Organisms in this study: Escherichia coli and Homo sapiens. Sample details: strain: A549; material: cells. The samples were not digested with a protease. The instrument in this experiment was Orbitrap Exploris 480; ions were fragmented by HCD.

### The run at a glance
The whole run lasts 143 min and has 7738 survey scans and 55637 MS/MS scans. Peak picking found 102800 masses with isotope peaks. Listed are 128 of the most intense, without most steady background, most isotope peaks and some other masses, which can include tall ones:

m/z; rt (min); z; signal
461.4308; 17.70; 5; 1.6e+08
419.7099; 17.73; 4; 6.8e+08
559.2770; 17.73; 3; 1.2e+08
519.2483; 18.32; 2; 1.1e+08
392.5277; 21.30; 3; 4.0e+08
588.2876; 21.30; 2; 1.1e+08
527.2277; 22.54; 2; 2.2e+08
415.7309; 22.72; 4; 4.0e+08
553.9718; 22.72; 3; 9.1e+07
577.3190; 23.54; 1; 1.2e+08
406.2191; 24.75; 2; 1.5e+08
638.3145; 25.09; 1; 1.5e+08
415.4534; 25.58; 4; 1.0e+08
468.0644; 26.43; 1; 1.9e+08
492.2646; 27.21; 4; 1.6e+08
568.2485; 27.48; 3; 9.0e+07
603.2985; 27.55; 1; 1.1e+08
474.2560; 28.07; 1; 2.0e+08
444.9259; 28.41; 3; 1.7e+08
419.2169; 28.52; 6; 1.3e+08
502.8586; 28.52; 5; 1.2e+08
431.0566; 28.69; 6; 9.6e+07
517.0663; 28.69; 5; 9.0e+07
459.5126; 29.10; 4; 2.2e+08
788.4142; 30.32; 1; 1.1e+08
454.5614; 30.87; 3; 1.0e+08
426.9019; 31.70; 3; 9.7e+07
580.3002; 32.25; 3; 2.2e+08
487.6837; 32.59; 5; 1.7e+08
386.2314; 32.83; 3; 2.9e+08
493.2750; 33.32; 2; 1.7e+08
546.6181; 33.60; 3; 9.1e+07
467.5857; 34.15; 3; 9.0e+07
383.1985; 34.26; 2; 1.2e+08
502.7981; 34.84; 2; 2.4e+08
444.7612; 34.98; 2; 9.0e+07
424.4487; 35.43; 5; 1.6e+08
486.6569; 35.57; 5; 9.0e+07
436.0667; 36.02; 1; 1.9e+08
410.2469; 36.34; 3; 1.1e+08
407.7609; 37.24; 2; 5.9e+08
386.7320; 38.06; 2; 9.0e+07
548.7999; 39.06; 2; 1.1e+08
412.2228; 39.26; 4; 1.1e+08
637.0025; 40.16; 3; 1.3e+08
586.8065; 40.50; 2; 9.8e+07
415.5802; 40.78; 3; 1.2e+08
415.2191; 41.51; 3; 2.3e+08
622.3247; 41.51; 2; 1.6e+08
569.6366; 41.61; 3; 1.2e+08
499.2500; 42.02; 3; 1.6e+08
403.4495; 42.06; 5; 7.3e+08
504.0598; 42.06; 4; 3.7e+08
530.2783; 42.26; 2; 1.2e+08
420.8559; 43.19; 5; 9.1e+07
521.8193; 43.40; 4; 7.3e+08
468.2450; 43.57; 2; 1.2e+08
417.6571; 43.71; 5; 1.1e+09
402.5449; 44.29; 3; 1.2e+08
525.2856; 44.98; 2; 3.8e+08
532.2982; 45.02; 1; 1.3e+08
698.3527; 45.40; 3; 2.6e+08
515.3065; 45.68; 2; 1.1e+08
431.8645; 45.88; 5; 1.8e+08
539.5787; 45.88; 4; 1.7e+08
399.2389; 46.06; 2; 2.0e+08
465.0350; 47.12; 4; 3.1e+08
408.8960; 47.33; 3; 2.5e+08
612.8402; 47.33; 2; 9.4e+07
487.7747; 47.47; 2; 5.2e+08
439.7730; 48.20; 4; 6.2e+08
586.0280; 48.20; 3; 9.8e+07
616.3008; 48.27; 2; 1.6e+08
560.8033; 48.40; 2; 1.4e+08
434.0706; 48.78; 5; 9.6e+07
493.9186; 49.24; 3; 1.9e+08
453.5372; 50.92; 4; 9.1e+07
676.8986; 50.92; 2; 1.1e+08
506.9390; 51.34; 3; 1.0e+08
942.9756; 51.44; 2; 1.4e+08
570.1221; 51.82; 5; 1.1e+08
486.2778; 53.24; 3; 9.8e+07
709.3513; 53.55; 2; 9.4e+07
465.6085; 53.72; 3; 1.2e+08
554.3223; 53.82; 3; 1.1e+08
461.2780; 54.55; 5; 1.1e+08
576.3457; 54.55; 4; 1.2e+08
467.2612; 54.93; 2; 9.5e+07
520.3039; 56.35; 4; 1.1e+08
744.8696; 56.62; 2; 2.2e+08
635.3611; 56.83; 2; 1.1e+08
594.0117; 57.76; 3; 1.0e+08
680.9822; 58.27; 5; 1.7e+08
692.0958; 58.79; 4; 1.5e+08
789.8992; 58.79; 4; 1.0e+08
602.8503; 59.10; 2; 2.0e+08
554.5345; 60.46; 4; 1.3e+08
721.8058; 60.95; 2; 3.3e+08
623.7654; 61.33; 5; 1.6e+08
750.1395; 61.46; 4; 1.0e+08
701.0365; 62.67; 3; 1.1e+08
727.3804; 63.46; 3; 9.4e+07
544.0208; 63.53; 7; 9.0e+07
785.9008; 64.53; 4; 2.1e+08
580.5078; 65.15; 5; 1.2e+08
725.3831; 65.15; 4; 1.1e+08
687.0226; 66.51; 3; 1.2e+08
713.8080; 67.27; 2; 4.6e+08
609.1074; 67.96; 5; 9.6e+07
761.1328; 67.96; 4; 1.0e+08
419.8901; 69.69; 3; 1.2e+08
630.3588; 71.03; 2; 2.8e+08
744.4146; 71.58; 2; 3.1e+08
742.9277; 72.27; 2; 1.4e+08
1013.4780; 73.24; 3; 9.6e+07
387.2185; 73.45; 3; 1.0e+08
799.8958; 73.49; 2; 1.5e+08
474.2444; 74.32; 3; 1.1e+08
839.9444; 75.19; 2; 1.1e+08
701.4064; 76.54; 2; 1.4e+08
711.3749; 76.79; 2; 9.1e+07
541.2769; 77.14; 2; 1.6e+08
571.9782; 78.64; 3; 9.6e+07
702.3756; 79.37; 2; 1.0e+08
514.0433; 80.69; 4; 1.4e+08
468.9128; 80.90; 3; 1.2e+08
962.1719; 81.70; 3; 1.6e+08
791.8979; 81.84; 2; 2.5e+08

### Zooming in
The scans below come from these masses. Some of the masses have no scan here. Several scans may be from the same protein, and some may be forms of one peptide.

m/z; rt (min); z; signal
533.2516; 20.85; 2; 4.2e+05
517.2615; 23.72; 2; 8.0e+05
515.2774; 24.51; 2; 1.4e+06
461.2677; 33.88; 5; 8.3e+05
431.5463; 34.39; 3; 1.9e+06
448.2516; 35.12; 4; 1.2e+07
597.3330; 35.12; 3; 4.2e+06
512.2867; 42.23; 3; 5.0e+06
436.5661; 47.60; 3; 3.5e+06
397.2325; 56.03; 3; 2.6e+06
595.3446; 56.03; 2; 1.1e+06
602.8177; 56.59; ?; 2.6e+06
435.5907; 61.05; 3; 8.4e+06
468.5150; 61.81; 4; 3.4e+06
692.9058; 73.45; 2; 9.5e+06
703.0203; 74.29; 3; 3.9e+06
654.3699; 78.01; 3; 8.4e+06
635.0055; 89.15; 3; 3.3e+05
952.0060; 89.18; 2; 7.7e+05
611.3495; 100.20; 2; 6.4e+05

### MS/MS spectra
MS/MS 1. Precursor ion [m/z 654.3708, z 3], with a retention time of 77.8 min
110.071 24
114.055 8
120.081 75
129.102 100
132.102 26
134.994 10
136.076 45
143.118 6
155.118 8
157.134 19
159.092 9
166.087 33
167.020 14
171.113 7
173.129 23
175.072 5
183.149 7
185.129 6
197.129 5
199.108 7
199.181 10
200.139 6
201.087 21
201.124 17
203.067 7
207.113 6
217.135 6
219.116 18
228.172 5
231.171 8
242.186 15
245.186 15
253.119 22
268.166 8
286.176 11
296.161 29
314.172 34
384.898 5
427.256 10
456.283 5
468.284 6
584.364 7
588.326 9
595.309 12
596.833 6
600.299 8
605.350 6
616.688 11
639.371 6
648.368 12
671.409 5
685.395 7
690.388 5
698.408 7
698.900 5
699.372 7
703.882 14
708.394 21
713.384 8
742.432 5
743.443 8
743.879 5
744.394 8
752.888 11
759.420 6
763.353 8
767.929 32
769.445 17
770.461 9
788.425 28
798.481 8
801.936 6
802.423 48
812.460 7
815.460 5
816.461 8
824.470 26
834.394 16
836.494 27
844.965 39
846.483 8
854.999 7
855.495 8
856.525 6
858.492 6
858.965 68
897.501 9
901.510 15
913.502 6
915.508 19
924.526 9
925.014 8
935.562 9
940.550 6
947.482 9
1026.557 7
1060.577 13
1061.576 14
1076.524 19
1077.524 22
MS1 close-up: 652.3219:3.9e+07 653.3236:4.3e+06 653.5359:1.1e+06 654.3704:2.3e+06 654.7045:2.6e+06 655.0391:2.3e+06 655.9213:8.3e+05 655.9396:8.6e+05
Call: [Acetyl]-ASLLKVDQEVKLKVDSF (99%)
From: Proteasome activator complex subunit 3 (PSME3, P61289)
Peak identities: 166.087: y1, 253.119: y2, 595.309: y5, 708.394: y6, 836.494: y7, 935.562: y8, 468.284: y8^2, 596.833: y10^2, 703.882: y12^2, 767.929: y13^2, 824.470: y14^2, 924.526: y16^2, 616.688: y16^3, 114.055: b1, 201.087: b2, 314.172: b3, 427.256: b4, 769.445: b7, 897.501: b8, 1026.557: b9, 854.999: b15^2, 690.388: y6-H2O, 588.326: y10-NH3^2, 759.420: y13-NH3^2, 815.460: y14-H2O^2, 296.161: b3-H2O, 846.483: b15-NH3^2, 286.176: a3, 648.368: precursor-H2O^3, 456.283: int(LKVD), 120.081: Imm-F, 855.495: b15^2 iso1

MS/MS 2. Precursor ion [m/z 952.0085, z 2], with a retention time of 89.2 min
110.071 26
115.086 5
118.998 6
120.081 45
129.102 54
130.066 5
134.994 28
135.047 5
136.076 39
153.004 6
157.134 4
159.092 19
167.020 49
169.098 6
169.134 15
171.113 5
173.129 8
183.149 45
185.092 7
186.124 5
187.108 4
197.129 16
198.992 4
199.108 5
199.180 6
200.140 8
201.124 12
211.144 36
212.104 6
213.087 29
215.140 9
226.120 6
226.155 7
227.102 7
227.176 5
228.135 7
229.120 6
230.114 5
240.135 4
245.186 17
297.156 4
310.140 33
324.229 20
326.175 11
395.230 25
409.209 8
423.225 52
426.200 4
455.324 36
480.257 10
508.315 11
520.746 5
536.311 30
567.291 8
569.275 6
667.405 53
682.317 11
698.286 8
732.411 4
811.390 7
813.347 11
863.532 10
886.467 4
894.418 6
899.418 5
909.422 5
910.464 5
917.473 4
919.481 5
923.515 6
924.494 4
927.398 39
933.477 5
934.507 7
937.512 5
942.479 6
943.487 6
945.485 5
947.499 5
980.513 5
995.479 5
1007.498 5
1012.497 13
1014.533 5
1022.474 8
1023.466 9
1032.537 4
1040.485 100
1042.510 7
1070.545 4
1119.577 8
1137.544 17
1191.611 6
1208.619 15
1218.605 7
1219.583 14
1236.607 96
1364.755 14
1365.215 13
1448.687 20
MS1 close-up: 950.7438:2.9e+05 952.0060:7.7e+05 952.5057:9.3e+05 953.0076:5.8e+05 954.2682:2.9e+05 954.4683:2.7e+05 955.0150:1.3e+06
Call: TQIHSDMNLPVPDPILL (90%)
From: Proteasome activator complex subunit 3 (PSME3, P61289)
Peak identities: 245.186: y2, 455.324: y4, 667.405: y6, 863.532: y8, 230.114: b2, 480.257: b4, 567.291: b5, 682.317: b6, 927.398: b8, 1040.485: b9, 520.746: b9^2, 1137.544: b10, 569.275: b10^2, 1236.607: b11, 1448.687: b13, 227.176: y2-H2O, 212.104: b2-H2O, 213.087: b2-NH3, 326.175: b3-NH3, 1022.474: b9-H2O, 1023.466: b9-NH3, 1218.605: b11-H2O, 1219.583: b11-NH3, 1012.497: a9, 1208.619: a11, 943.487: precursor-NH3^2, 310.140: int(PDP), 324.229: int(PIL), 409.209: int(PVPD), 423.225: int(PDPI), 536.311: int(PDPIL), 110.071: Imm-H

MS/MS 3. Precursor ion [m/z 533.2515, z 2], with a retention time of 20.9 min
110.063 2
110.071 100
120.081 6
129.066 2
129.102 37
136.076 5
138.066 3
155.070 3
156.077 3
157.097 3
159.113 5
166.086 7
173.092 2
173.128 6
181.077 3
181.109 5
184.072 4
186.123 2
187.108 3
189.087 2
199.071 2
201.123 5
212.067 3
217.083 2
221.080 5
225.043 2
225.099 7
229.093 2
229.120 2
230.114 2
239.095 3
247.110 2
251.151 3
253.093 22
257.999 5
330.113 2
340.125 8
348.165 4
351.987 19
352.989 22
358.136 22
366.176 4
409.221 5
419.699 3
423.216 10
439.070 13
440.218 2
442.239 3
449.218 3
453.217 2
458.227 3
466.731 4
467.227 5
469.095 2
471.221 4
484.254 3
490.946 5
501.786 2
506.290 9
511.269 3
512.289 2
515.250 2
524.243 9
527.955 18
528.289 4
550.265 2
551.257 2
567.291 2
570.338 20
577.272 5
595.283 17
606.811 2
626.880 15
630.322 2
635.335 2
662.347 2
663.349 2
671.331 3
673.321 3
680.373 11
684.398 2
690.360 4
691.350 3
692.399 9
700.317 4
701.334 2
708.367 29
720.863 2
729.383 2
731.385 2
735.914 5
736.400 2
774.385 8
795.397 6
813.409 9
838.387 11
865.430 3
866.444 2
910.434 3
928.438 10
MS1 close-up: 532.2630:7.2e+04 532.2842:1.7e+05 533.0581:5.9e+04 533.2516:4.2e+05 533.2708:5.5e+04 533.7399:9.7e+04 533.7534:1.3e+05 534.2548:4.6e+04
Call: HDLTQIHSD (99%)
From: Proteasome activator complex subunit 3 (PSME3, P61289)
Peak identities: 221.080: y2, 358.136: y3, 471.221: y4, 700.317: y6, 813.409: y7, 928.438: y8, 253.093: b2, 366.176: b3, 467.227: b4, 595.283: b5, 708.367: b6, 423.216: b7^2, 466.731: b8^2, 340.125: y3-H2O, 795.397: y7-H2O, 910.434: y8-H2O, 348.165: b3-H2O, 449.218: b4-H2O, 577.272: b5-H2O, 690.360: b6-H2O, 691.350: b6-NH3, 225.099: a2, 567.291: a5, 680.373: a6, 524.243: precursor-H2O^2, 201.123: int(DL-CO), 229.120: int(DL), 230.114: int(TQ), 251.151: int(IH), 458.227: int(DLTQ), 110.071: Imm-H

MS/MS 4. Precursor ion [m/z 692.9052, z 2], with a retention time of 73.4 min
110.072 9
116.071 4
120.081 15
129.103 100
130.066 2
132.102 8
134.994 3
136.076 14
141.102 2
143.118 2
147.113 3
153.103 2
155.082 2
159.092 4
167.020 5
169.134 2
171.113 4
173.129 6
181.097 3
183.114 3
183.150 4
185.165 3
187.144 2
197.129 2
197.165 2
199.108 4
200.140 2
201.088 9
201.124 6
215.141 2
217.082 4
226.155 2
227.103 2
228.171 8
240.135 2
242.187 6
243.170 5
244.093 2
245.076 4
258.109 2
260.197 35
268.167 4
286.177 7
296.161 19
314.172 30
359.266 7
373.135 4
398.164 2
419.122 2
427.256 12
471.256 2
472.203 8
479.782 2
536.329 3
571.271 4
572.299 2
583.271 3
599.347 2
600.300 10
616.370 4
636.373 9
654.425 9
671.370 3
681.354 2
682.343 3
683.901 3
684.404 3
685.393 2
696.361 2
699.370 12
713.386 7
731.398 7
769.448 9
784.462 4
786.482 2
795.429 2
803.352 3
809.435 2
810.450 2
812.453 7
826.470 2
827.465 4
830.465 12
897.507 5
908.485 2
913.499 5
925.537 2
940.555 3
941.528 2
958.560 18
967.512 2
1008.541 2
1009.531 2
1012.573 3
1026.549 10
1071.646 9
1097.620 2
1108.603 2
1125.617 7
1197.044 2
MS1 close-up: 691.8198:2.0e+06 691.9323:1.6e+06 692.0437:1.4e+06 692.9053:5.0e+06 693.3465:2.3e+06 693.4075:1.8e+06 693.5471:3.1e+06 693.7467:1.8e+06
Relative to scan 1, the neutral mass is about 576.29 Da lighter. Shared peaks include that scan's b2, b3, b4, b7, b8 and b9. Shifted by that mass, divided by the ion's charge: scan 1's y6 to 132.102 (y1 here), y7 to 260.197 (y2 here), y8 to 359.266 (y3 here), y13^2 to 479.782 (y8^2 here), y14^2 to 536.329 (y9^2 here).
Call: [Acetyl]-ASLLKVDQEVKL (99%)
From: Proteasome activator complex subunit 3 (PSME3, P61289)
Peak identities: 132.102: y1, 260.197: y2, 359.266: y3, 616.370: y5, 731.398: y6, 830.465: y7, 958.560: y8, 479.782: y8^2, 1071.646: y9, 536.329: y9^2, 201.088: b2, 314.172: b3, 427.256: b4, 654.425: b6, 769.448: b7, 897.507: b8, 1026.549: b9, 1125.617: b10, 242.187: y2-H2O, 243.170: y2-NH3, 599.347: y5-NH3, 713.386: y6-H2O, 812.453: y7-H2O, 940.555: y8-H2O, 941.528: y8-NH3, 296.161: b3-H2O, 1008.541: b9-H2O, 1009.531: b9-NH3, 286.177: a3, 1097.620: a10, 683.901: precursor-H2O^2, 173.129: int(SL-CO), 183.114: int(SL-H2O), 201.124: int(SL), 228.171: int(KV), 244.093: int(DQ), 258.109: int(QE), 373.135: int(DQE), 471.256: int(KVDQ), 472.203: int(VDQE), 684.404: precursor-H2O^2 iso1

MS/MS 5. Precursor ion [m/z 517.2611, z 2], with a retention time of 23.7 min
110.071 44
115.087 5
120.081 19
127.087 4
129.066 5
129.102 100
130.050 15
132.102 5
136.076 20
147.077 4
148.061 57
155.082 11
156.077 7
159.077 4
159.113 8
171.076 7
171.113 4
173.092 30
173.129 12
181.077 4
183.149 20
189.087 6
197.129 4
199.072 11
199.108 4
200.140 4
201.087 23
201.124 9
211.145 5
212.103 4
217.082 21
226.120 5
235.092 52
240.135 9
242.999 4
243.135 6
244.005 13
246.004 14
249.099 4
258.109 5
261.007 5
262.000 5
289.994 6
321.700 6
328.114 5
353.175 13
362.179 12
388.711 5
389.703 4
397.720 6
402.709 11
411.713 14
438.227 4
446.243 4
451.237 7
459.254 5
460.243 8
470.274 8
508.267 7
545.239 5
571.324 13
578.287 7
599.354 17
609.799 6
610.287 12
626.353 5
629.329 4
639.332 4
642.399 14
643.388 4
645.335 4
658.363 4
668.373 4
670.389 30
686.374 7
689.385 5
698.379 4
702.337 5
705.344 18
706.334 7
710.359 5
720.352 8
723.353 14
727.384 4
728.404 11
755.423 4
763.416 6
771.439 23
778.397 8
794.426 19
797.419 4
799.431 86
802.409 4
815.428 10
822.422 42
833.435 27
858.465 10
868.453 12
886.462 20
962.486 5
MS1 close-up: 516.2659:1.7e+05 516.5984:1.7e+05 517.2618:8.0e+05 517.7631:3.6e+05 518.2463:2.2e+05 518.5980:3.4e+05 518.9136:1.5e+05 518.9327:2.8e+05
Call: AELRTVESE (99%)
From: Proteasome activator complex subunit 3 (PSME3, P61289)
Peak identities: 148.061: y1, 235.092: y2, 720.352: y6, 833.435: y7, 962.486: y8, 201.087: b2, 470.274: b4, 571.324: b5, 670.389: b6, 799.431: b7, 886.462: b8, 130.050: y1-H2O, 217.082: y2-H2O, 702.337: y6-H2O, 815.428: y7-H2O, 868.453: b8-H2O, 173.092: a2, 771.439: a7, 858.465: a8

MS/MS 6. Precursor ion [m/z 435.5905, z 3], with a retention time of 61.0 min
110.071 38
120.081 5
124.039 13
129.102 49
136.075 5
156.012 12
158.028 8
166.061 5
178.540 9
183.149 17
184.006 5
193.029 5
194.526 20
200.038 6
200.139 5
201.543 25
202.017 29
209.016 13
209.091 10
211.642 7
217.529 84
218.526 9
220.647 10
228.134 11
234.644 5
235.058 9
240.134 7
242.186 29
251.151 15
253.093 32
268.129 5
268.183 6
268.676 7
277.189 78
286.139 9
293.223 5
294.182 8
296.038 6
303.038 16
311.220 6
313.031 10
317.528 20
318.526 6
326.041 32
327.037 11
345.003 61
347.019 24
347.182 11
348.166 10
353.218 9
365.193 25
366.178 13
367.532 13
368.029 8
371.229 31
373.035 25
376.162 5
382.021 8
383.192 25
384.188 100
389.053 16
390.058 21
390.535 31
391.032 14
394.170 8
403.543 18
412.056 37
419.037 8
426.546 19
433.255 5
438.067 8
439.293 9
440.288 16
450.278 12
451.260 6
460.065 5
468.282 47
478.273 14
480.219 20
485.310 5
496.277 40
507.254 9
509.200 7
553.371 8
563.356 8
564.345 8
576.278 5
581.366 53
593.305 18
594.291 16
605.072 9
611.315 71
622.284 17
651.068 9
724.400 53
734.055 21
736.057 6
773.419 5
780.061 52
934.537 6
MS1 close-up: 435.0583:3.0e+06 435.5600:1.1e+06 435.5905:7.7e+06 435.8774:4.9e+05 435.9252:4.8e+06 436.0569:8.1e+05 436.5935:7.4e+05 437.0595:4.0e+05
Call: LKEPILNIHDL (99%)
From: Proteasome activator complex subunit 3 (PSME3, P61289)
Peak identities: 384.188: y3, 611.315: y5, 724.400: y6, 934.537: y8, 242.186: b2, 371.229: b3, 468.282: b4, 234.644: b4^2, 581.366: b5, 366.178: y3-H2O, 240.134: y4-H2O^2, 593.305: y5-H2O, 594.291: y5-NH3, 353.218: b3-H2O, 451.260: b4-NH3, 563.356: b5-H2O, 564.345: b5-NH3, 440.288: a4, 553.371: a5, 365.193: int(NIH), 480.219: int(NIHD), 110.071: Imm-H

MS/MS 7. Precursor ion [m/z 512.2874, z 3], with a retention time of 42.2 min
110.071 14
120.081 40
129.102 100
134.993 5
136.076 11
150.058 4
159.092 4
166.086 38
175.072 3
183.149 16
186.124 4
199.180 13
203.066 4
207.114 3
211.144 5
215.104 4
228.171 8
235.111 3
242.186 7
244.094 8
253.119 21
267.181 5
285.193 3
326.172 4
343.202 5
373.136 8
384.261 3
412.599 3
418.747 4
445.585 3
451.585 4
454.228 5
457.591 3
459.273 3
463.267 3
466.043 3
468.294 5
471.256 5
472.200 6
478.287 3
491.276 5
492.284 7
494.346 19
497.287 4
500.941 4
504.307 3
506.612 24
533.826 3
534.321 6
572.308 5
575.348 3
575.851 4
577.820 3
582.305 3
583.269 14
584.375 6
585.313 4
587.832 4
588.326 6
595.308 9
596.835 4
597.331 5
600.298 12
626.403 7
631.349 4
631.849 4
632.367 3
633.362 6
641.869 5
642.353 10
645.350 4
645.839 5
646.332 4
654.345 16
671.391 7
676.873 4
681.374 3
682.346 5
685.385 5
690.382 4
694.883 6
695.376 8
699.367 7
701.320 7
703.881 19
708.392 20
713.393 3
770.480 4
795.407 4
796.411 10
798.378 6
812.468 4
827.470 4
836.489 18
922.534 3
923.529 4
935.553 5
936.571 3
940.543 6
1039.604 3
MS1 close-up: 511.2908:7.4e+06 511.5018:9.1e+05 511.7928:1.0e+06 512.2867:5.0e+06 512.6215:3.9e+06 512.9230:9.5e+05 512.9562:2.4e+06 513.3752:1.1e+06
Against scan 1, this peptide measures about 426.25 Da lighter. The peaks in common include scan 1's y1, y2, y5, y6, y7, y8, y10^2 and y12^2. Shifted by that mass, divided by the ion's charge: that scan's b7 to 343.202 (b3 here), b8 to 471.256 (b4 here), b9 to 600.298 (b5 here), b15^2 to 641.869 (b11^2 here).
Call: KVDQEVKLKVDSF (99%)
From: Proteasome activator complex subunit 3 (PSME3, P61289)
Peak identities: 166.086: y1, 253.119: y2, 595.308: y5, 708.392: y6, 836.489: y7, 418.747: y7^2, 935.553: y8, 596.835: y10^2, 654.345: y11^2, 703.881: y12^2, 228.171: b2, 343.202: b3, 471.256: b4, 600.298: b5, 699.367: b6, 827.470: b7, 940.543: b8, 641.869: b11^2, 685.385: b12^2, 235.111: y2-H2O, 690.382: y6-H2O, 459.273: y8-H2O^2, 587.832: y10-H2O^2, 588.326: y10-NH3^2, 645.839: y11-NH3^2, 211.144: b2-NH3, 326.172: b3-NH3, 454.228: b4-NH3, 583.269: b5-NH3, 682.346: b6-NH3, 922.534: b8-H2O, 923.529: b8-NH3, 575.348: b10-H2O^2, 575.851: b10-NH3^2, 633.362: b11-NH3^2, 676.873: b12-NH3^2, 572.308: a5, 506.612: precursor-NH3^3, 175.072: int(DS-CO), 203.066: int(DS), 215.104: int(VD), 242.186: int(KL), 244.094: int(DQ), 373.136: int(DQE), 472.200: int(VDQE), 120.081: Imm-F

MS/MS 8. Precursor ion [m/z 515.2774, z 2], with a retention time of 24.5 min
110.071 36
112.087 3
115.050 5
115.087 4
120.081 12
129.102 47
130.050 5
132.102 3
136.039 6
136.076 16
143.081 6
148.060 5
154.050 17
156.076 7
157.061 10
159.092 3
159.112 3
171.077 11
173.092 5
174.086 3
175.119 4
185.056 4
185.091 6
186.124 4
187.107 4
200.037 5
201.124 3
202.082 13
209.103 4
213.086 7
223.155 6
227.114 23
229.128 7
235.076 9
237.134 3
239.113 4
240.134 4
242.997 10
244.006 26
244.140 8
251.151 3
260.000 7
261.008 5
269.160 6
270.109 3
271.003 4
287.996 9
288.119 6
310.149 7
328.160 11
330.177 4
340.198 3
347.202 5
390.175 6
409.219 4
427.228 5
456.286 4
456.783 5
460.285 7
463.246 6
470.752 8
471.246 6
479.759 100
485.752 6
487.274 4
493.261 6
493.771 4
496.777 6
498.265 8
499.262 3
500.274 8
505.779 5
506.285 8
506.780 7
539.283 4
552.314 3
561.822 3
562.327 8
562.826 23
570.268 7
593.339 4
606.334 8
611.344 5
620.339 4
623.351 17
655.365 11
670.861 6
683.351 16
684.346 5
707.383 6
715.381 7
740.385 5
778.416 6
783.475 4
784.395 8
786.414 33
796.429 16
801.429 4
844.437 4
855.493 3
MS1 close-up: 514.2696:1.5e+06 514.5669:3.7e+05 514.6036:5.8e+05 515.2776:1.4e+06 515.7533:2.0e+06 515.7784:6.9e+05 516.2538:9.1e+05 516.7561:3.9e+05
Call: SRYYITRA (98%)
From: Proteasome activator complex subunit 3 (PSME3, P61289)
Peak identities: 347.202: y3, 460.285: y4, 623.351: y5, 786.414: y6, 244.140: b2, 570.268: b4, 683.351: b5, 784.395: b6, 470.752: b7^2, 229.128: y2-NH3, 330.177: y3-NH3, 463.246: y7-NH3^2, 227.114: b2-NH3, 390.175: b3-NH3, 112.087: Imm-R-NH3, 136.076: Imm-Y
Probable co-eluting peptide: SM[Oxidation]GGAIAVHTA (2+), giving 235.076: b2, 328.160: y3, 427.228: y4, 498.265: y5, 796.429: y9

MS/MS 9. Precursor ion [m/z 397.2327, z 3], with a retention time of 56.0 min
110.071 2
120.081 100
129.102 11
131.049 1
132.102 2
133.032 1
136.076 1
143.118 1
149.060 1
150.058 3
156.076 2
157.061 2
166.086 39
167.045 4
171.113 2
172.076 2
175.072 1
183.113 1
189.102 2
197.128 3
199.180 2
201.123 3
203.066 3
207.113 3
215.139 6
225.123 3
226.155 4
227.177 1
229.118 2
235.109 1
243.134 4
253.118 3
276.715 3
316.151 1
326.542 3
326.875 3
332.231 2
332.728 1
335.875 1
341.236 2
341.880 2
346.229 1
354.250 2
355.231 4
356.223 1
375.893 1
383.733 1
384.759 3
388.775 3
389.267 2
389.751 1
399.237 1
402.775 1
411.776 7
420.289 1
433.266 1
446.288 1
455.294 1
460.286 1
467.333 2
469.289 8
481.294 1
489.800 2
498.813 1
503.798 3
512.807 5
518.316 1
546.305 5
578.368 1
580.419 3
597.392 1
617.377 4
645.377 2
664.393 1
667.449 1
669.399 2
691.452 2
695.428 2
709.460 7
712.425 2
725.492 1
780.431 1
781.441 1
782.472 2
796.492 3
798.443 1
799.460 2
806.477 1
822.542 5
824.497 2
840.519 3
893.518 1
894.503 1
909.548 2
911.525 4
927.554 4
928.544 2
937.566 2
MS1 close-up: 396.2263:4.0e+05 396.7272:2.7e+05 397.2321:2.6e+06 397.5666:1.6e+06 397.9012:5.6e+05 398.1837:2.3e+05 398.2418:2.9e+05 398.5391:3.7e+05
Call: PKKLLELDSF (99%)
From: Proteasome activator complex subunit 3 (PSME3, P61289)
Peak identities: 166.086: y1, 253.118: y2, 226.155: b2, 354.250: b3, 467.333: b4, 580.419: b5, 709.460: b6, 355.231: b6^2, 822.542: b7, 411.776: b7^2, 937.566: b8, 469.289: b8^2, 512.807: b9^2, 235.109: y2-H2O, 691.452: b6-H2O, 346.229: b6-H2O^2, 402.775: b7-H2O^2, 460.286: b8-H2O^2, 503.798: b9-H2O^2, 175.072: int(DS-CO), 199.180: int(LL-CO), 201.123: int(LD-CO), 203.066: int(DS), 215.139: int(LE-CO), 225.123: int(LE-H2O), 227.177: int(LL), 229.118: int(LD), 243.134: int(LE), 316.151: int(LDS), 120.081: Imm-F

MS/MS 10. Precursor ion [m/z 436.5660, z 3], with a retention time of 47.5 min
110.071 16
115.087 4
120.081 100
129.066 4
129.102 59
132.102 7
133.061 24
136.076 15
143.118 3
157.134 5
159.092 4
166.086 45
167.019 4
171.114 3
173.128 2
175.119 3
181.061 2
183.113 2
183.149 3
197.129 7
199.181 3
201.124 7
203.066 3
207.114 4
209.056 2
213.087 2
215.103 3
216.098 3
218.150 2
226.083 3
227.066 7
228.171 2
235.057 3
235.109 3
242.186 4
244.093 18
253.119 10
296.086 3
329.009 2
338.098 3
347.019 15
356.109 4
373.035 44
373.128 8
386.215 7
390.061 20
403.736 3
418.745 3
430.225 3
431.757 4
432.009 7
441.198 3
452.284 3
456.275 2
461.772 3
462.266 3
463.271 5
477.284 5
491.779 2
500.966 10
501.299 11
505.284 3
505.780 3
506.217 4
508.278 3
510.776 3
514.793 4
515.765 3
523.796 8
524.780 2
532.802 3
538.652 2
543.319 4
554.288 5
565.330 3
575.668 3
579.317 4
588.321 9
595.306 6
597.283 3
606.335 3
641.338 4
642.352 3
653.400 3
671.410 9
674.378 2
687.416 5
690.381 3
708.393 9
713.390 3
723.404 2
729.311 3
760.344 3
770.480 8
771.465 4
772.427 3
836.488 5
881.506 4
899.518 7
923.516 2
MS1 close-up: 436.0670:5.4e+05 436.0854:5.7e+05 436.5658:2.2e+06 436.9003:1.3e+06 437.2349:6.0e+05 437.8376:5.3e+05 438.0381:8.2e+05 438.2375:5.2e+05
Relative to scan 7, this peptide measures about 227.16 Da lighter. The peaks in common include that scan's y1, y2, y5, y6, y7 and y7^2. Moved by the same mass: scan 7's b4 to 244.093 (b2 here), b8 to 713.390 (b6 here).
Call: DQEVKLKVDSF (99%)
From: Proteasome activator complex subunit 3 (PSME3, P61289)
Peak identities: 166.086: y1, 253.119: y2, 595.306: y5, 708.393: y6, 836.488: y7, 418.745: y7^2, 532.802: y9^2, 244.093: b2, 713.390: b6, 235.109: y2-H2O, 690.381: y6-H2O, 523.796: y9-H2O^2, 588.321: y10-NH3^2, 226.083: b2-H2O, 227.066: b2-NH3, 356.109: b3-NH3, 923.516: b8-NH3, 461.772: b8-H2O^2, 462.266: b8-NH3^2, 216.098: a2, 120.081: Imm-F

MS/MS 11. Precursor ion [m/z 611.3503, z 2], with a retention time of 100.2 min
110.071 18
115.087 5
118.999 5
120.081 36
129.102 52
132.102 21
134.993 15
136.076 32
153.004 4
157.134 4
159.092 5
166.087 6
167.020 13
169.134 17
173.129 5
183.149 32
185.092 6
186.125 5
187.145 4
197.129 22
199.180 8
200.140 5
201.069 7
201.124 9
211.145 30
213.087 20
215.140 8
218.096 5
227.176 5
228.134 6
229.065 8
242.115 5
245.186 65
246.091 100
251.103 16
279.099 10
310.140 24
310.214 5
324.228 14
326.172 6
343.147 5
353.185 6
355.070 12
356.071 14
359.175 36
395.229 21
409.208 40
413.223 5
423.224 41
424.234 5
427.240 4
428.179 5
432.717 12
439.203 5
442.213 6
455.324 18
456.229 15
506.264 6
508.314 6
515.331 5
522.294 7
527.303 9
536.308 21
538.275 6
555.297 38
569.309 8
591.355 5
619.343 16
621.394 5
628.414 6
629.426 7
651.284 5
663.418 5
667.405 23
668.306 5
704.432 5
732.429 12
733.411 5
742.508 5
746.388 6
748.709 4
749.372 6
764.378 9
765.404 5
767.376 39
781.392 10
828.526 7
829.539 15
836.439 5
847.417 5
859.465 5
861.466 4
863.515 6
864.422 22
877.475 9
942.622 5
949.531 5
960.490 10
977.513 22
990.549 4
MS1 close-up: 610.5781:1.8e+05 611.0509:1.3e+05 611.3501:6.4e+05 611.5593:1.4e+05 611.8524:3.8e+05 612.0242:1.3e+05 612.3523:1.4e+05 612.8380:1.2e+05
Compared with scan 2, the neutral mass is about 681.32 Da lighter. Shared peaks include that scan's y2, y4 and y6. Shifted by that mass: scan 2's b9 to 359.175 (b3 here), b10 to 456.229 (b4 here), b11 to 555.297 (b5 here), b13 to 767.376 (b7 here).
Call: MNLPVPDPILL (99%)
From: Proteasome activator complex subunit 3 (PSME3, P61289)
Peak identities: 132.102: y1, 245.186: y2, 455.324: y4, 667.405: y6, 246.091: b2, 359.175: b3, 456.229: b4, 555.297: b5, 767.376: b7, 864.422: b8, 977.513: b9, 227.176: y2-H2O, 229.065: b2-NH3, 439.203: b4-NH3, 538.275: b5-NH3, 749.372: b7-H2O, 960.490: b9-NH3, 218.096: a2, 527.303: a5, 836.439: a8, 310.140: int(PDP), 310.214: int(LPV), 324.228: int(PIL), 326.172: int(DPI), 409.208: int(PVPD), 423.224: int(PDPI), 506.264: int(PVPDP), 536.308: int(PDPIL), 619.343: int(PVPDPI)

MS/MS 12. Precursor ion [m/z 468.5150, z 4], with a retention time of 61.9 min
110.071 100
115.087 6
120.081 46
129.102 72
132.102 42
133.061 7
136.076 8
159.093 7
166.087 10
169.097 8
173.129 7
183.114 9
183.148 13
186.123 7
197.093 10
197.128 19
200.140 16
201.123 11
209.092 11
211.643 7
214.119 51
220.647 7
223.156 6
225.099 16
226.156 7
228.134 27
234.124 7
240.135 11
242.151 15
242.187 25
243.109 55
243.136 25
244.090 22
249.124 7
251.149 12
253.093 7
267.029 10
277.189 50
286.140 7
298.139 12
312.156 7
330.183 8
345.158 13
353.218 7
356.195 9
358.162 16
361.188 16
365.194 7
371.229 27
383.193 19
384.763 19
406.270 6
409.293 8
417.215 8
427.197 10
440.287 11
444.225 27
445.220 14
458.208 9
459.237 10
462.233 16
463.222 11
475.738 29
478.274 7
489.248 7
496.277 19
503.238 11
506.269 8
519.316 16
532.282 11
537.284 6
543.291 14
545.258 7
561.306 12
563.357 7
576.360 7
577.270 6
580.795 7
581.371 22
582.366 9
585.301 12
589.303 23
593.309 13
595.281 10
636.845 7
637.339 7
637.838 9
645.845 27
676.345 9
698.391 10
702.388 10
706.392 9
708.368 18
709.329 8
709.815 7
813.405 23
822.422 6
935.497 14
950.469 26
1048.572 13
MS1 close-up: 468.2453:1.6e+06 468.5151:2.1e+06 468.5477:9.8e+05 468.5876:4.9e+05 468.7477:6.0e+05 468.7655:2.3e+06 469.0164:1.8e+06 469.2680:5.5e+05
Relative to scan 6, the neutral mass is about 566.28 Da heavier. Recurring here: scan 6's b2, b3 and b5. Moved by the same mass: scan 6's y3 to 950.469 (y8 here).
Call: LKEPILNIHDLTQIHS (99%)
From: Proteasome activator complex subunit 3 (PSME3, P61289)
Peak identities: 243.109: y2, 356.195: y3, 585.301: y5, 698.391: y6, 813.405: y7, 950.469: y8, 475.738: y8^2, 532.282: y9^2, 589.303: y10^2, 645.845: y11^2, 702.388: y12^2, 242.187: b2, 371.229: b3, 581.371: b5, 225.099: y2-H2O, 580.795: y10-NH3^2, 636.845: y11-H2O^2, 637.339: y11-NH3^2, 353.218: b3-H2O, 563.357: b5-H2O, 365.194: int(NIH), 110.071: Imm-H, 637.838: y11-NH3^2 iso1

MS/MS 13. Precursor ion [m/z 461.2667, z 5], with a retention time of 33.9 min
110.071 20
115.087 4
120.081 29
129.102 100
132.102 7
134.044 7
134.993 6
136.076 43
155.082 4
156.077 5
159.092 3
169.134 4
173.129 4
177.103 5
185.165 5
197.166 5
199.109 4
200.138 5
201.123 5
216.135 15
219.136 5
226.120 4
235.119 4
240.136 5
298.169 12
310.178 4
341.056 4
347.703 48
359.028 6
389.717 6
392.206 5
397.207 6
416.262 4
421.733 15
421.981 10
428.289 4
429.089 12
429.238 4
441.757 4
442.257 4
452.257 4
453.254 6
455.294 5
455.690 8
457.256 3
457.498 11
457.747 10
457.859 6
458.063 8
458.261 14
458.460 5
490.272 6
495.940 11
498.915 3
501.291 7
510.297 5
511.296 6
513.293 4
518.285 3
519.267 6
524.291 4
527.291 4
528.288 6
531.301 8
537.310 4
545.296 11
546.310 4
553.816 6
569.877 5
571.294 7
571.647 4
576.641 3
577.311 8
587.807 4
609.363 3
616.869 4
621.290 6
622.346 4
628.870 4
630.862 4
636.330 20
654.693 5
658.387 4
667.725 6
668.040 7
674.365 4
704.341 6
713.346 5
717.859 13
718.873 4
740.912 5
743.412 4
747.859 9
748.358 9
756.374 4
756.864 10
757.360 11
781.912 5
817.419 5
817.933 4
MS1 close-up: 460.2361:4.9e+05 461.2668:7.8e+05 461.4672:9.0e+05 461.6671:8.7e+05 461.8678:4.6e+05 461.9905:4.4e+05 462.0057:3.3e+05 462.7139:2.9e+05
Call: KLVSKIAKYPHVEDYRRTV (99%)
From: Proteasome activator complex subunit 3 (PSME3, P61289)
Peak identities: 219.136: y2, 347.703: y5^2, 519.267: y8^2, 587.807: y9^2, 392.206: y9^3, 636.330: y10^2, 717.859: y11^2, 781.912: y12^2, 817.419: y13^2, 545.296: y13^3, 654.693: y16^3, 428.289: b4, 201.123: y2-H2O, 457.859: precursor-NH3^5, 110.071: Imm-H, 136.076: Imm-Y, 458.063: precursor-NH3^5 iso1, 458.261: precursor-NH3^5 iso2, 458.460: precursor-NH3^5 iso3

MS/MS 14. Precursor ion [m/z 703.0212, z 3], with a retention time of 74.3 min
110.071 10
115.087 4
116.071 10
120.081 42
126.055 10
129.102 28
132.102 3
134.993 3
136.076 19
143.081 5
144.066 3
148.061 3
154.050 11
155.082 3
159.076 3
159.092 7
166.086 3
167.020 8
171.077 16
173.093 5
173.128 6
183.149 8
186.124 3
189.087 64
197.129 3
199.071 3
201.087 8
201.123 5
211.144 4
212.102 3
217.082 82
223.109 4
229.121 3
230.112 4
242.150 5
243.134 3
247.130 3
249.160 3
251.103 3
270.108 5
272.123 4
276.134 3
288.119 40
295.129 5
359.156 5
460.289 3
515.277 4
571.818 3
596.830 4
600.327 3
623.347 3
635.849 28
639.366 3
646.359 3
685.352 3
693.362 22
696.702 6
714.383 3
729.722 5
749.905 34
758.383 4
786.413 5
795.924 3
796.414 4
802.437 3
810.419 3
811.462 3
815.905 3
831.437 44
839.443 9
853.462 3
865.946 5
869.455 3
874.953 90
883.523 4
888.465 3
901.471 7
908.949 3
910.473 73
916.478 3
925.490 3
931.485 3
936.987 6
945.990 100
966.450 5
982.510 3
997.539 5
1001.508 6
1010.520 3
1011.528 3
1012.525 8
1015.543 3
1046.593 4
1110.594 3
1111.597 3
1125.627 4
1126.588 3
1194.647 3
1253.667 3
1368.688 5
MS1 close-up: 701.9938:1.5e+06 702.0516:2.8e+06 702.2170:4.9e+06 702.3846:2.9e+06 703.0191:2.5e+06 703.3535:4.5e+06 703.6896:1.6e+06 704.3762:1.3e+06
Compared with scan 8, the neutral mass is about 1077.50 Da heavier. Shared peaks include that scan's y4, y5 and y6.
Call: SEAASYLDQISRYYITRA (99%)
From: Proteasome activator complex subunit 3 (PSME3, P61289)
Peak identities: 460.289: y4, 623.347: y5, 786.413: y6, 515.277: y8^2, 571.818: y9^2, 635.849: y10^2, 693.362: y11^2, 749.905: y12^2, 831.437: y13^2, 874.953: y14^2, 910.473: y15^2, 945.990: y16^2, 1010.520: y17^2, 217.082: b2, 288.119: b3, 359.156: b4, 925.490: y7-NH3, 1012.525: y8-NH3, 1253.667: y10-NH3, 1368.688: y11-NH3, 865.946: y14-H2O^2, 901.471: y15-H2O^2, 936.987: y16-H2O^2, 1001.508: y17-H2O^2, 199.071: b2-H2O, 270.108: b3-H2O, 189.087: a2, 115.087: int(AA-CO), 143.081: int(AA), 159.076: int(AS), 173.093: int(EA-CO), 173.128: int(IS-CO), 201.087: int(EA), 201.123: int(IS), 212.102: int(AAS-H2O), 223.109: int(SY-CO), 230.112: int(AAS), 242.150: int(QI), 251.103: int(SY), 272.123: int(EAA), 136.076: Imm-Y

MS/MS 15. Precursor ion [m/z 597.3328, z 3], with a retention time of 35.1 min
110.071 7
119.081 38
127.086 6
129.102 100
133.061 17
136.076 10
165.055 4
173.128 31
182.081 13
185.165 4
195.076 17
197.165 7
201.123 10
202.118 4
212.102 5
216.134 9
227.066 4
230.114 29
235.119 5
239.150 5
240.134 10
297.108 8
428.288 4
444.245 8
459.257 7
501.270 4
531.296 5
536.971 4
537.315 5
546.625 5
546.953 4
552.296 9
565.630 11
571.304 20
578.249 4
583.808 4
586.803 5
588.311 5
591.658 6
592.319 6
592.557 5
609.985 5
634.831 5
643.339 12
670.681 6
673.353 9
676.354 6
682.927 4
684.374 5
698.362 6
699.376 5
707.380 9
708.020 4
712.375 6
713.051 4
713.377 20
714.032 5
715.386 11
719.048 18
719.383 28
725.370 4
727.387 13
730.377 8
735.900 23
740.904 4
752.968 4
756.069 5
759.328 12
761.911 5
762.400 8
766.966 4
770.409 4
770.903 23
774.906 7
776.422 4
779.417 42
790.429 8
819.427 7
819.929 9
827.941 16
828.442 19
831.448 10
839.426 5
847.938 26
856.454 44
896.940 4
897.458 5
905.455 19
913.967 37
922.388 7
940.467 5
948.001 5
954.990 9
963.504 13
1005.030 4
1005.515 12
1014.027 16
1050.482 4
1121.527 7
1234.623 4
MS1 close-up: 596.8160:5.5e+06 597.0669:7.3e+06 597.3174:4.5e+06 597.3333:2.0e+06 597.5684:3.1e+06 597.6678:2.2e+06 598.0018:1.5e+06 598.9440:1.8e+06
Call: KLVSKIAKYPHVEDY (90%)
From: Proteasome activator complex subunit 3 (PSME3, P61289)
Peak identities: 182.081: y1, 297.108: y2, 759.328: y6, 922.388: y7, 1050.482: y8, 1121.527: y9, 1234.623: y10, 725.370: y12^2, 774.906: y13^2, 831.448: y14^2, 428.288: b4, 682.927: b12^2, 673.353: y11-NH3^2, 591.658: precursor-NH3^3, 110.071: Imm-H, 136.076: Imm-Y

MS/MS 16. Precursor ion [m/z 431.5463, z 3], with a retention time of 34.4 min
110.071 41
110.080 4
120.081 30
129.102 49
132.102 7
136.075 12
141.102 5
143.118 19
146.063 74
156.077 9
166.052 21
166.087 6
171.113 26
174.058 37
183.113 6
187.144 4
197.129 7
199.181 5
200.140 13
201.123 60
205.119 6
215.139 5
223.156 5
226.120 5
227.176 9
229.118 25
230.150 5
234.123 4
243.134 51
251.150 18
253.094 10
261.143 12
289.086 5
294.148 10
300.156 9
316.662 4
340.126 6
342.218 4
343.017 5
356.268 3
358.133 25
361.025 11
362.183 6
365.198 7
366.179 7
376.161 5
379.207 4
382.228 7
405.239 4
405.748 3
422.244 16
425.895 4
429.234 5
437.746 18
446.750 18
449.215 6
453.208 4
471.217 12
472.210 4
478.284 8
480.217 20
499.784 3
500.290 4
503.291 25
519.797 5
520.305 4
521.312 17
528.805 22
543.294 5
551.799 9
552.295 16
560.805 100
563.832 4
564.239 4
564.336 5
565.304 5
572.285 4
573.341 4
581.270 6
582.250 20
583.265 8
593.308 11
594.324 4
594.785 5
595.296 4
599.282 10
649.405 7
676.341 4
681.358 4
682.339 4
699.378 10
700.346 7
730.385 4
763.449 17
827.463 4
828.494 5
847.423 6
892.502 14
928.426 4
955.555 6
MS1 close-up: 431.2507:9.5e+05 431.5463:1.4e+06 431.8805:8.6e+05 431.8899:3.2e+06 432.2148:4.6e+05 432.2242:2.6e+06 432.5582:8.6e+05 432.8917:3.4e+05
Relative to scan 3, this peptide measures about 227.13 Da heavier. Shared peaks include scan 3's y3, y4 and y8. Moved by the same mass: scan 3's b2 to 480.217 (b4 here), b3 to 593.308 (b5 here).
Call: NIHDLTQIHSD (90%)
From: Proteasome activator complex subunit 3 (PSME3, P61289)
Peak identities: 358.133: y3, 471.217: y4, 599.282: y5, 928.426: y8, 365.198: b3, 480.217: b4, 593.308: b5, 340.126: y3-H2O, 453.208: y4-H2O, 581.270: y5-H2O, 582.250: y5-NH3, 676.341: b6-H2O, 200.140: a2, 565.304: a5, 110.071: Imm-H

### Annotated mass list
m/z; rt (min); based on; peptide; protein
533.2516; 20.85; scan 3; HDLTQIHSD; PSME3
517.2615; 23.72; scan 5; AELRTVESE; PSME3
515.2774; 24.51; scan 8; SRYYITRA; PSME3
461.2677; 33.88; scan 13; KLVSKIAKYPHVEDYRRTV; PSME3
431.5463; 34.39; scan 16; NIHDLTQIHSD; PSME3
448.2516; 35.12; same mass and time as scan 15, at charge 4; KLVSKIAKYPHVEDY; PSME3
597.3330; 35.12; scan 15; KLVSKIAKYPHVEDY; PSME3
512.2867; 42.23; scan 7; KVDQEVKLKVDSF; PSME3
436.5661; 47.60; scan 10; DQEVKLKVDSF; PSME3
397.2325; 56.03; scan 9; PKKLLELDSF; PSME3
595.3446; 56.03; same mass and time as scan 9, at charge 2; PKKLLELDSF; PSME3
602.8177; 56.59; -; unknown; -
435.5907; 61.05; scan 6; LKEPILNIHDL; PSME3
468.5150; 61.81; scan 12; LKEPILNIHDLTQIHS; PSME3
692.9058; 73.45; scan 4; [Acetyl]-ASLLKVDQEVKL; PSME3
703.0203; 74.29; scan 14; SEAASYLDQISRYYITRA; PSME3
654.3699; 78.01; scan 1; [Acetyl]-ASLLKVDQEVKLKVDSF; PSME3
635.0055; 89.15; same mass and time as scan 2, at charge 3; TQIHSDMNLPVPDPILL; PSME3
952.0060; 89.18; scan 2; TQIHSDMNLPVPDPILL; PSME3
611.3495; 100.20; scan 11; MNLPVPDPILL; PSME3

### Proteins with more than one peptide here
- Scans 1, 2, 3, 4, 5, 6, 7, 8, 9, 10, 11, 12, 13, 14, 15 and 16: 16 peptides of Proteasome activator complex subunit 3 (PSME3, P61289). These scans cover residues 2-18, 35-72 and 163-206 of its 254 residues.